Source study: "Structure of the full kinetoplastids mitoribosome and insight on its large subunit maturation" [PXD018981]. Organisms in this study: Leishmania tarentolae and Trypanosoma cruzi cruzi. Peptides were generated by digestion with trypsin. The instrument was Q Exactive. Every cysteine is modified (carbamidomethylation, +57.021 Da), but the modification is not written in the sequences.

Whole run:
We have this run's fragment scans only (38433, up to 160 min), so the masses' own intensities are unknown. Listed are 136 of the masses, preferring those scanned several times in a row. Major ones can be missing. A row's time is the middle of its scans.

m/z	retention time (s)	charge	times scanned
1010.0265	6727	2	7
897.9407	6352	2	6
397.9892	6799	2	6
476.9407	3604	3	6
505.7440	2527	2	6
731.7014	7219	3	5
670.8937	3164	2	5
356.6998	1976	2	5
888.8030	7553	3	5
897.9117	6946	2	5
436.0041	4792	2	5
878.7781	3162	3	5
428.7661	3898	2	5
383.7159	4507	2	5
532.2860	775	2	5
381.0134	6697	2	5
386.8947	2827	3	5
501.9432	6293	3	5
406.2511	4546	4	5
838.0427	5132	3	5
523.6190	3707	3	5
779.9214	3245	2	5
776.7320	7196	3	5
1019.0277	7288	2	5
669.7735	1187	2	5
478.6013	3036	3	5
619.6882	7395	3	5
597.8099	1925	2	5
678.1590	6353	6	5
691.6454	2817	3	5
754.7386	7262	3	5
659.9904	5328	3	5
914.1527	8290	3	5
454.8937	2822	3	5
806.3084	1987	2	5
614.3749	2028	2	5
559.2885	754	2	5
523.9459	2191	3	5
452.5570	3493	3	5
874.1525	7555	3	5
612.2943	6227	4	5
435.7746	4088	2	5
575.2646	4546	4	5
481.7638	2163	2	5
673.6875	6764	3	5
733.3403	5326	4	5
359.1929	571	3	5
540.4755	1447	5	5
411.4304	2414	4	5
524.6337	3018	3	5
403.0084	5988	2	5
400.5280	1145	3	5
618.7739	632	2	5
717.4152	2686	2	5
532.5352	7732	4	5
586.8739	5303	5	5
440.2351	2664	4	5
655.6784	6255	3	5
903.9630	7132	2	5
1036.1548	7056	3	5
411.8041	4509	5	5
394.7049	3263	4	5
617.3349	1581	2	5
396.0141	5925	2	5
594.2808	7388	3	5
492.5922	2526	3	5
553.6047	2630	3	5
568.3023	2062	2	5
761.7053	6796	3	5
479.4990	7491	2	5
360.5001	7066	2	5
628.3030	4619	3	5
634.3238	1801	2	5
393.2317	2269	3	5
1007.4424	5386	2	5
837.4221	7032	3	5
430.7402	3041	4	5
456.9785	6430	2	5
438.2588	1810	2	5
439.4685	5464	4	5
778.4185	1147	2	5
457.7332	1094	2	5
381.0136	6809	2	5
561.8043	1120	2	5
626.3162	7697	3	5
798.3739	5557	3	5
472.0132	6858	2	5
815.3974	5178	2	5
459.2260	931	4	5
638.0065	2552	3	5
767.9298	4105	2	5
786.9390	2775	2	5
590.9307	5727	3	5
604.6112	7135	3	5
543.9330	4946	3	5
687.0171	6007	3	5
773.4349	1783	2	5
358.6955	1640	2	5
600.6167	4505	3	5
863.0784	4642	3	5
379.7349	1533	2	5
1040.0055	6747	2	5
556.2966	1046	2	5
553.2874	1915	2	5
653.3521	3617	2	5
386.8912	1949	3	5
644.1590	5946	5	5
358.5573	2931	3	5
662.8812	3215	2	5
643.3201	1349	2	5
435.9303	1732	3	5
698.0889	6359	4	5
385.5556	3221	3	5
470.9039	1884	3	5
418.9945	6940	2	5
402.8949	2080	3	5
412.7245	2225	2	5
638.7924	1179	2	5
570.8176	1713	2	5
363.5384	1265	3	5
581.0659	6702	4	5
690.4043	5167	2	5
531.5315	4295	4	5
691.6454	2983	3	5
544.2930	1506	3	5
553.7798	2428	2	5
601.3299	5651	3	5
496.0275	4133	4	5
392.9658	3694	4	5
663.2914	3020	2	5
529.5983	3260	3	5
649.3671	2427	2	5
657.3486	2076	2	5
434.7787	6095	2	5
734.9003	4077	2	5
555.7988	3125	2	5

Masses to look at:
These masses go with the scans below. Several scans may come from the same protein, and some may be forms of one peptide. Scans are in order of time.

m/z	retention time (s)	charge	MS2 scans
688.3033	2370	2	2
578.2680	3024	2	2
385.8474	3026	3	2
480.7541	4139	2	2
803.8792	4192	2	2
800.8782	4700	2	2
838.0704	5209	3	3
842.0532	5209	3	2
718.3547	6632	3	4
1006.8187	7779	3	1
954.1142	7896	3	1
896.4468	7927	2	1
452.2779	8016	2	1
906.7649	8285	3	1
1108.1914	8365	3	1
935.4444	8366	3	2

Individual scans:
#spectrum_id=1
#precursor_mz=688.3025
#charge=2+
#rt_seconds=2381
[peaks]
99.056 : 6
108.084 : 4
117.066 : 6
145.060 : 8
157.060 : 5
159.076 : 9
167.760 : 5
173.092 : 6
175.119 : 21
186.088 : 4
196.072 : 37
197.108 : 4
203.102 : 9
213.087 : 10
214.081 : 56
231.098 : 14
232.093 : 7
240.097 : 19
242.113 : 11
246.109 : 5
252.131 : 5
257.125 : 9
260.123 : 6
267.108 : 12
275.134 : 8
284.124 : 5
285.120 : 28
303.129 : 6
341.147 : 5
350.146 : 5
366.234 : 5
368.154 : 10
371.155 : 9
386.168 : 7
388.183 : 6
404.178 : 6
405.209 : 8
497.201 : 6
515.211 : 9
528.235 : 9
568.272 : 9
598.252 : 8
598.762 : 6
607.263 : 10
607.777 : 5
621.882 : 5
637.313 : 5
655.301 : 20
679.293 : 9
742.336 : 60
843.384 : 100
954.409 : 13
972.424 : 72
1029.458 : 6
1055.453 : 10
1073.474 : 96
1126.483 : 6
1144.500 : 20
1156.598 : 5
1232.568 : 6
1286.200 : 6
Peak annotations: y7 at 843.384; y9 at 1073.474; y8 at 972.424; y6 at 742.336; b3-H2O at 214.081; b4-H2O at 285.120; y1 at 175.119; y10 at 1144.500; y5 at 655.301; internal TE at 231.098; y8-H2O at 954.409; internal SAT-H2O at 242.113; y9-H2O at 1055.453; internal TE-H2O at 213.087; b6-H2O at 515.211; precursor-H2O²⁺ at 679.293; internal SA at 159.076; y4 at 568.272; internal TE-CO at 203.102; y9-H2O²⁺ at 528.235; y3 at 405.209; a4 at 275.134; b2 at 145.060; b5-H2O at 386.168; b3 at 232.093; internal SAT at 260.123; a2 at 117.066; b4 at 303.129; y3-NH3 at 388.183; b5 at 404.178; internal AT at 173.092; internal SSA at 246.109
Putative peptide: GSSATETSSYTER
Posterior probability: 99%
Source protein: Uncharacterized protein (C3747_113g97, A0A2V2WEB9, Trypanosoma cruzi)

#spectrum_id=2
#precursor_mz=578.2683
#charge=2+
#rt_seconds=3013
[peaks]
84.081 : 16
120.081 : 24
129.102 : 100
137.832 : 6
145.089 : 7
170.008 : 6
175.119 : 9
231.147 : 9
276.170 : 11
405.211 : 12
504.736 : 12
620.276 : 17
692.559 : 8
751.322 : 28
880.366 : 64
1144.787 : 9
Peak annotations: y7 at 880.366; y6 at 751.322; imm F at 120.081; y5 at 620.276; imm K-NH3 at 84.081; y8²⁺ at 504.736; b3 at 405.211; b2 at 276.170; y1 at 175.119
Putative peptide: FKEMNEMAR
Posterior probability: 99%
Source protein: Uncharacterized protein (C3747_113g97, A0A2V2WEB9, Trypanosoma cruzi)

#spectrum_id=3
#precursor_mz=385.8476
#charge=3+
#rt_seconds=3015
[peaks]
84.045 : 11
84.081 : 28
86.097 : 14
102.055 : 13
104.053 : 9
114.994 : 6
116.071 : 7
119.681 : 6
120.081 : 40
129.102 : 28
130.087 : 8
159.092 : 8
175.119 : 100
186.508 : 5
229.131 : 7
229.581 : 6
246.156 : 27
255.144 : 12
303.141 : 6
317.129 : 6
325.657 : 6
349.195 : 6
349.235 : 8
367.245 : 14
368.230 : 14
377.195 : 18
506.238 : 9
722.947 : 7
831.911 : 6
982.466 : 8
Peak annotations: y1 at 175.119; imm F at 120.081; imm K-NH3 at 84.081; y2 at 246.156; y3 at 377.195; imm E at 102.055; imm E-H2O at 84.045; y4 at 506.238; imm M at 104.053; y2-NH3 at 229.131
Putative peptide: FKEMNEMAR
Posterior probability: 98%
Source protein: Uncharacterized protein (C3747_113g97, A0A2V2WEB9, Trypanosoma cruzi)

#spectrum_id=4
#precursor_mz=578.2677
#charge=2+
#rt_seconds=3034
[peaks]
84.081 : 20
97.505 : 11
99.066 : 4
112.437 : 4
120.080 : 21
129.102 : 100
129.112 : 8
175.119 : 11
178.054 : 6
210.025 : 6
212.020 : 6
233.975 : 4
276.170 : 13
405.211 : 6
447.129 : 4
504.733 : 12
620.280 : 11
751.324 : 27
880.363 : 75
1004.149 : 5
Same precursor as scan 2 and at about the same time. The peaks in common include scan 2's b2, b3, y1, y5, y6, y7 and y8²⁺.
Peak annotations: y7 at 880.363; y6 at 751.324; imm F at 120.080; imm K-NH3 at 84.081; b2 at 276.170; y8²⁺ at 504.733; y5 at 620.280; y1 at 175.119; imm R at 129.112; b3 at 405.211
Putative peptide: FKEMNEMAR
Posterior probability: 99%
Source protein: Uncharacterized protein (C3747_113g97, A0A2V2WEB9, Trypanosoma cruzi)

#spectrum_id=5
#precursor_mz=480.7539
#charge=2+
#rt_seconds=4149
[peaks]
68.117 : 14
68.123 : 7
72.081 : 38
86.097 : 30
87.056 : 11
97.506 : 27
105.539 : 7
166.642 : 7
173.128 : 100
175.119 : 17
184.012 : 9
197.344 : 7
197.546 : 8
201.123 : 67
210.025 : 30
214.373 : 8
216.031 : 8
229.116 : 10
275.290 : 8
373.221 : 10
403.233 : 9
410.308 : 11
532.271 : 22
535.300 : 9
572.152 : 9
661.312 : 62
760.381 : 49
Peak annotations: a2 at 173.128; b2 at 201.123; y5 at 661.312; y6 at 760.381; imm V at 72.081; imm L/I at 86.097; y4 at 532.271; y1 at 175.119; internal VE at 229.116; y3 at 403.233
Putative peptide: SLVEEVER
Posterior probability: 99%
Source protein: Uncharacterized protein (ECC02_001408, A0A7J6YFW3, Trypanosoma cruzi)

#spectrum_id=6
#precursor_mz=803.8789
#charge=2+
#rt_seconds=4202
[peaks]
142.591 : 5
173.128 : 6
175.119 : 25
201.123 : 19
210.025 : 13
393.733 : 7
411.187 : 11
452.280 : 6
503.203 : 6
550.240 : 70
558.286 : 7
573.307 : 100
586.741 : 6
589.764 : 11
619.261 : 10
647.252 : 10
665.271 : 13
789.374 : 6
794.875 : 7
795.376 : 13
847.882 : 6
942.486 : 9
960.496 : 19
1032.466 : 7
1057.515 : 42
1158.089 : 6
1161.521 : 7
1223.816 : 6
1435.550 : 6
Peak annotations: y5 at 550.240; b9 at 1057.515; y1 at 175.119; b2 at 201.123; y6 at 665.271; precursor-NH3²⁺ at 795.376; y10²⁺ at 589.764; y7²⁺ at 411.187; y6-H2O at 647.252; b8 at 942.486; y9-NH3 at 1032.466; precursor-H2O²⁺ at 794.875; a2 at 173.128
Putative peptide: SLVEEVERN[+0.9840]GCSAR
Posterior probability: 99%
Source protein: Uncharacterized protein (ECC02_001408, A0A7J6YFW3, Trypanosoma cruzi)

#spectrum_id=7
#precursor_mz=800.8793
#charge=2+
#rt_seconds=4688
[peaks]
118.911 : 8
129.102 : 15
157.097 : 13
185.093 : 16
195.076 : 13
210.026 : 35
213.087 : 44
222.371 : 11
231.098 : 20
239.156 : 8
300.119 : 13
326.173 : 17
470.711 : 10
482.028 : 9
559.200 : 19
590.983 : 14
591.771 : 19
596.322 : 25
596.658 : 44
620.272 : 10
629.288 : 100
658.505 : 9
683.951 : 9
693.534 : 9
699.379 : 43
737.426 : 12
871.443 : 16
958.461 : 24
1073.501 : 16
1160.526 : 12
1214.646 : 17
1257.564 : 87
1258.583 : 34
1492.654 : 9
Peak annotations: y13²⁺ at 629.288; y13 at 1257.564; b2-H2O at 213.087; y7 at 699.379; y10 at 958.461; b2 at 231.098; internal PSDSGD at 559.200; b3-H2O at 326.173; y9 at 871.443; internal PS at 185.093; y11 at 1073.501; internal PS-CO at 157.097; internal PSD at 300.119; y12 at 1160.526; y13-H2O²⁺ at 620.272
Putative peptide: ETLPSDSGDGPARLEG
Posterior probability: 90%
Source protein: Uncharacterized protein (C3747_113g97, A0A2V2WEB9, Trypanosoma cruzi)

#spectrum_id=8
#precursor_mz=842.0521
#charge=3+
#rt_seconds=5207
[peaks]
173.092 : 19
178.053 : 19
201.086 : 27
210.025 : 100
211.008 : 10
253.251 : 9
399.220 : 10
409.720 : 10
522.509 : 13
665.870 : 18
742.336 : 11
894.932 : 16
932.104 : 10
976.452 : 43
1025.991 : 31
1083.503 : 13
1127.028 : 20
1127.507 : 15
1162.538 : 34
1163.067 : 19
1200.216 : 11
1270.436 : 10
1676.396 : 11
Peak annotations: y18²⁺ at 976.452; y22²⁺ at 1162.538; y19²⁺ at 1025.991; b2 at 201.086; y21²⁺ at 1127.028; a2 at 173.092; y17²⁺ at 894.932; y10-NH3 at 1127.507; y20²⁺ at 1083.503; y6 at 742.336
Putative peptide: AEASDVYSGLRGSSATETSSYTER
Posterior probability: 90%
Source protein: Uncharacterized protein (C3747_113g97, A0A2V2WEB9, Trypanosoma cruzi)

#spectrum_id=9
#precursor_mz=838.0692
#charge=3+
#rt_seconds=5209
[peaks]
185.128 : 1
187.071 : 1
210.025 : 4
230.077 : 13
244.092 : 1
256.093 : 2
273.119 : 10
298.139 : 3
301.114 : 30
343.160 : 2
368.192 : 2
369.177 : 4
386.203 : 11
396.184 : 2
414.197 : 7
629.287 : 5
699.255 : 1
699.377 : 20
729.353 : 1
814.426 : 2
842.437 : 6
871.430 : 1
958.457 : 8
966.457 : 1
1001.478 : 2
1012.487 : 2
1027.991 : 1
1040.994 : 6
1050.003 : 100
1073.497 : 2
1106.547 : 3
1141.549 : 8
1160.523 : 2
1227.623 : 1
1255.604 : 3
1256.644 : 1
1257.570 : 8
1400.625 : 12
Compared with scan 7, the neutral mass is about 911.44 Da heavier. The peaks in common include that scan's y7, y9, y10, y11, y12, y13 and y13²⁺.
Peak annotations: y21²⁺ at 1050.003; b4 at 301.114; y7 at 699.377; b3 at 230.077; a5 at 386.203; a4 at 273.119; y10 at 958.457; y13 at 1257.570; b5 at 414.197; y21-H2O²⁺ at 1040.994; y13²⁺ at 629.287; y22²⁺ at 1106.547; y20²⁺ at 1001.478; y11 at 1073.497; internal PASS at 343.160; b5-H2O at 396.184; y12 at 1160.523; y9 at 871.430; y2-H2O at 187.071; internal GDA at 244.092; internal AI at 185.128
Putative peptide: GGDAIPASSRETLPSDSGDGPARLEG
Posterior probability: 90%
Source protein: Uncharacterized protein (C3747_113g97, A0A2V2WEB9, Trypanosoma cruzi)

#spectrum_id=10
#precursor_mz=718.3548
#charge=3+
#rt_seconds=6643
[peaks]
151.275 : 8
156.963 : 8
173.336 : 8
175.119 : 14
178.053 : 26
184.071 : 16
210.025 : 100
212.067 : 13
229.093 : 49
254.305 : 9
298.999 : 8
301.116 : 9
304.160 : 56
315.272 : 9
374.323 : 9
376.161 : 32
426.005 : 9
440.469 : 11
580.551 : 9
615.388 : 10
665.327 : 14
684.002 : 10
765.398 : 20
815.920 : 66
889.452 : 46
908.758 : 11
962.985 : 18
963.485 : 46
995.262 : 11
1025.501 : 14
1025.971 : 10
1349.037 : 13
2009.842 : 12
Peak annotations: y13²⁺ at 815.920; y2 at 304.160; b2 at 229.093; y14²⁺ at 889.452; b3 at 376.161; y12²⁺ at 765.398; y15²⁺ at 962.985; y1 at 175.119; b2-NH3 at 212.067
Putative peptide: NNFFTSLWNKPQTRDER
Posterior probability: 90%
Source protein: Uncharacterized protein (ECC02_001408, A0A7J6YFW3, Trypanosoma cruzi)

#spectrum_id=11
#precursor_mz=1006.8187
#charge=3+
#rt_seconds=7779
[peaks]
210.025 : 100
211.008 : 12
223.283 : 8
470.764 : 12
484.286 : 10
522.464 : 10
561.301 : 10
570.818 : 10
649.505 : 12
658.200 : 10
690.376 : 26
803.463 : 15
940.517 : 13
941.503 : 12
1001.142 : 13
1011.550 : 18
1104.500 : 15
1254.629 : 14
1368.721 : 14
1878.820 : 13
Peak annotations: y6 at 690.376; y9 at 1011.550; b9 at 1104.500; y7 at 803.463; y11 at 1254.629; y8 at 940.517; y8²⁺ at 470.764; y10-H2O²⁺ at 561.301; b4 at 484.286
Putative peptide: RVLDETCTEWTEELDQAHITEAITR selected as M+2
Posterior probability: 90%
Source protein: Uncharacterized protein (C3747_25g799c, A0A2V2V3K0, Trypanosoma cruzi)

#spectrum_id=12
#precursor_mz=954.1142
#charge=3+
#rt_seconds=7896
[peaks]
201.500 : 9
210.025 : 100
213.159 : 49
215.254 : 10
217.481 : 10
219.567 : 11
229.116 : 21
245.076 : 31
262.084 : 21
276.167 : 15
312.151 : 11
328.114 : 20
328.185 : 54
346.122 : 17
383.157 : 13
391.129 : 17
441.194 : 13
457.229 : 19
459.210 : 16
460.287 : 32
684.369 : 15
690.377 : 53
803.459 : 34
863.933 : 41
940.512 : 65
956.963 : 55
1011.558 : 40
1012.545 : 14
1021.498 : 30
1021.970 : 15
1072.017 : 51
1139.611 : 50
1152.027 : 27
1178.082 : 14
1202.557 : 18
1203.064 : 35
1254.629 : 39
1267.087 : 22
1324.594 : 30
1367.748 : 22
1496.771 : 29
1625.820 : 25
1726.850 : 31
Peak annotations: y8 at 940.512; y16²⁺ at 956.963; b3 at 328.185; y6 at 690.377; y18²⁺ at 1072.017; y10 at 1139.611; b2 at 213.159; y15²⁺ at 863.933; y9 at 1011.558; y11 at 1254.629; y20²⁺ M+1 at 1203.064; y7 at 803.459; y4 at 460.287; y15 at 1726.850; internal DE at 245.076; y17²⁺ at 1021.498; y22²⁺ at 1324.594; y13 at 1496.771; y19²⁺ at 1152.027; y14 at 1625.820; y12 at 1367.748; y21²⁺ at 1267.087; internal LD at 229.116; internal TC at 262.084; internal DET-H2O at 328.114; b4 at 457.229; y20²⁺ at 1202.557; internal ETC at 391.129; internal DET at 346.122; internal LDET at 459.210; y2 at 276.167; y12²⁺ at 684.369
Putative peptide: VLDETCTEWTEELDQAHITEAITR
Posterior probability: 99%
Source protein: Uncharacterized protein (C3747_25g799c, A0A2V2V3K0, Trypanosoma cruzi)

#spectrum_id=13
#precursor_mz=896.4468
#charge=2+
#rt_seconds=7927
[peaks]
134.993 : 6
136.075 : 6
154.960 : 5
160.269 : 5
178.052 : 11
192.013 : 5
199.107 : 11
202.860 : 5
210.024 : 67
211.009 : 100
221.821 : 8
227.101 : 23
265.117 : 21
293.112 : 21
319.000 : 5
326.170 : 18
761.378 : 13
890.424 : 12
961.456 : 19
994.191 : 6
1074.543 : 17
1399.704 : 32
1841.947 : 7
Peak annotations: y12 at 1399.704; a2 at 265.117; b2 at 293.112; y8 at 961.456; internal VPE at 326.170; y9 at 1074.543; y6 at 761.378; y7 at 890.424; imm Y at 136.075
Putative peptide: EYVPEVLAESLEEQR selected as M+1
Posterior probability: 90%
Source protein: Uncharacterized protein (ECC02_001408, A0A7J6YFW3, Trypanosoma cruzi)

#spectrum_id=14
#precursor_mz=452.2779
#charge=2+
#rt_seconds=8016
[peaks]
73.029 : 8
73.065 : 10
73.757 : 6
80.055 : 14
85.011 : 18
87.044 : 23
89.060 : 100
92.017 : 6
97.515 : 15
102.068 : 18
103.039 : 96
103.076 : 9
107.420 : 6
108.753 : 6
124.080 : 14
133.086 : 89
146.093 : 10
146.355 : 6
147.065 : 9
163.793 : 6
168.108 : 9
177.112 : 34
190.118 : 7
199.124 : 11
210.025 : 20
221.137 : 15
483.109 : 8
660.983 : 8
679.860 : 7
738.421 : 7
Peak annotations: -
Putative peptide: unidentified

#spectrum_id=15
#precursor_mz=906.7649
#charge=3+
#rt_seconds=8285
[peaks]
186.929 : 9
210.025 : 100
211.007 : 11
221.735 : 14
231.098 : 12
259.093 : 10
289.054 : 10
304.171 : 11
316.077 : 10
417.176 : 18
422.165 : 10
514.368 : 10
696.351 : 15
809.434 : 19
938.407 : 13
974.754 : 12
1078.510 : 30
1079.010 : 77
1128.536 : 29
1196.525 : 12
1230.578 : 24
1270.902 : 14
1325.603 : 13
Peak annotations: y17²⁺ at 1079.010; y18²⁺ at 1128.536; y20²⁺ at 1230.578; y6 at 809.434; y5 at 696.351; a2 at 231.098; b10 at 1196.525; b2 at 259.093
Putative peptide: EEGFVSFERDPVSN[+0.9840]EWLCFITR
Posterior probability: 70%
Could also be: EEGFVSFERDPVSNEWLCFITR selected as M+1 (20%)
Source protein: Uncharacterized protein (C3747_113g97, A0A2V2WEB9, Trypanosoma cruzi)

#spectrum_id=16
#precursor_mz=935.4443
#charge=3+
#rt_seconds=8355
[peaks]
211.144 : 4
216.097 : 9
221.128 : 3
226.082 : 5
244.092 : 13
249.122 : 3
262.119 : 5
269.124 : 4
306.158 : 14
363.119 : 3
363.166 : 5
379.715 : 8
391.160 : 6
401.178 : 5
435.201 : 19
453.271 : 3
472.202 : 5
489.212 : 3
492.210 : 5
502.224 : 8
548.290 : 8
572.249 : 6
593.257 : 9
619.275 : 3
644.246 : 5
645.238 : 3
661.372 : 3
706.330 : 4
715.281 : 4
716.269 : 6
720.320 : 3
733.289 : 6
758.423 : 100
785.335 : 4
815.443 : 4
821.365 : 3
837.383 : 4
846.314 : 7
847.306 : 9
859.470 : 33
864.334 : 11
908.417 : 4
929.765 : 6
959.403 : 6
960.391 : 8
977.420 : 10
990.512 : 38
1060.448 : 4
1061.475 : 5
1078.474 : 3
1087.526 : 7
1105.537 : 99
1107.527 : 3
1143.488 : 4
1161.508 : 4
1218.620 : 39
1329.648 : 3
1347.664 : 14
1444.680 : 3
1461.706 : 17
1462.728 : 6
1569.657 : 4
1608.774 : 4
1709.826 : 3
Peak annotations: b8 at 864.334; b9 at 977.420; b8-NH3 at 847.306; b5 at 502.224; b9-NH3 at 960.391; b8-H2O at 846.314; b7 at 733.289; b7-NH3 at 716.269; b9-H2O at 959.403; b6-H2O at 644.246; b4 at 401.178; b7-H2O at 715.281; b10-H2O at 1060.448; b14 at 1569.657; b11-H2O at 1161.508; b3-H2O at 269.124; b10 at 1078.474; b6-NH3 at 645.238
Putative peptide: ASQNTCAMLTTFNEIDMTPLFQ[+0.9840]LR selected as M+1
Posterior probability: 45%
Could also be: ASQNTCAMLTTFNEIDMTPLFQLR selected as M+2 (20%); ASQNTCAMLTTFN[+0.9840]EIDMTPLFQLR selected as M+1 (20%)
Source protein: Dihydrolipoamide acetyltransferase component of pyruvate dehydrogenase complex (LtaPh_2825000, A0A640KLE9, Leishmania tarentolae)

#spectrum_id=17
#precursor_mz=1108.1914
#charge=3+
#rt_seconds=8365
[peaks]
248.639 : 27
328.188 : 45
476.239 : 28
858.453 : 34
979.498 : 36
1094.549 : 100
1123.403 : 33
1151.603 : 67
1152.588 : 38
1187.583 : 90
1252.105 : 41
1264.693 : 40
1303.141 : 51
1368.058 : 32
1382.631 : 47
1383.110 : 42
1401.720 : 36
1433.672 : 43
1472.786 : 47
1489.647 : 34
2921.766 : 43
Peak annotations: y19²⁺ at 1094.549; y20²⁺ at 1187.583; y10 at 1151.603; y13 at 1472.786; y23²⁺ at 1382.631; b3 at 328.188; y21²⁺ at 1252.105; y11 at 1264.693; y17²⁺ at 979.498; y15²⁺ at 858.453
Putative peptide: VLDETCTEWTEELDQAHITEAITRSFNL selected as M+1
Posterior probability: 90%
Source protein: Uncharacterized protein (C3747_25g799c, A0A2V2V3K0, Trypanosoma cruzi)

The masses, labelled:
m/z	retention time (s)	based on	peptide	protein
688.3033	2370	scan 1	GSSATETSSYTER	Uncharacterized protein (A0A2V2WEB9)
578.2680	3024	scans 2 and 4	FKEMNEMAR	Uncharacterized protein (A0A2V2WEB9)
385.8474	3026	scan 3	FKEMNEMAR	Uncharacterized protein (A0A2V2WEB9)
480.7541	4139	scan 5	SLVEEVER	Uncharacterized protein (A0A7J6YFW3)
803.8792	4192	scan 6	SLVEEVERN[+0.9840]GCSAR	Uncharacterized protein (A0A7J6YFW3)
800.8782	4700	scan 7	ETLPSDSGDGPARLEG	Uncharacterized protein (A0A2V2WEB9)
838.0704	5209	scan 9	GGDAIPASSRETLPSDSGDGPARLEG	Uncharacterized protein (A0A2V2WEB9)
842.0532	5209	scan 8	AEASDVYSGLRGSSATETSSYTER	Uncharacterized protein (A0A2V2WEB9)
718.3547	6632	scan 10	NNFFTSLWNKPQTRDER	Uncharacterized protein (A0A7J6YFW3)
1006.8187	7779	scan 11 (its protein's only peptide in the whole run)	RVLDETCTEWTEELDQAHITEAITR selected as M+2	Uncharacterized protein (A0A2V2V3K0) (rests on one peptide)
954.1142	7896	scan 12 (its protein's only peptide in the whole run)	VLDETCTEWTEELDQAHITEAITR	Uncharacterized protein (A0A2V2V3K0) (rests on one peptide)
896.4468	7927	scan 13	EYVPEVLAESLEEQR selected as M+1	Uncharacterized protein (A0A7J6YFW3)
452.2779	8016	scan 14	unassigned	-
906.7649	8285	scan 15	EEGFVSFERDPVSN[+0.9840]EWLCFITR (uncertain)	Uncharacterized protein (A0A2V2WEB9)
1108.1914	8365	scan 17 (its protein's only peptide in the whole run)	VLDETCTEWTEELDQAHITEAITRSFNL selected as M+1	Uncharacterized protein (A0A2V2V3K0) (rests on one peptide)
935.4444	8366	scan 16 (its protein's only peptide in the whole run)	ASQNTCAMLTTFNEIDMTPLFQ[+0.9840]LR selected as M+1 (uncertain)	Dihydrolipoamide acetyltransferase component of pyruvate dehydrogenase complex (A0A640KLE9) (rests on one peptide)

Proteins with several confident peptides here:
- Scans 1, 2, 3, 4, 7, 8, 9 and 15: 6 peptides of Uncharacterized protein (C3747_113g97, A0A2V2WEB9, Trypanosoma cruzi). These scans cover residues 105-126, 140-172 and 225-250 of its 250 residues.
- Scans 5, 6, 10 and 13: 4 peptides of Uncharacterized protein (ECC02_001408, A0A7J6YFW3, Trypanosoma cruzi). These scans cover residues 41-57, 60-74 and 157-170 of its 360 residues.
- Scans 11, 12 and 17: 3 peptides of Uncharacterized protein (C3747_25g799c, A0A2V2V3K0, Trypanosoma cruzi). These scans cover residues 85-113 of its 113 residues.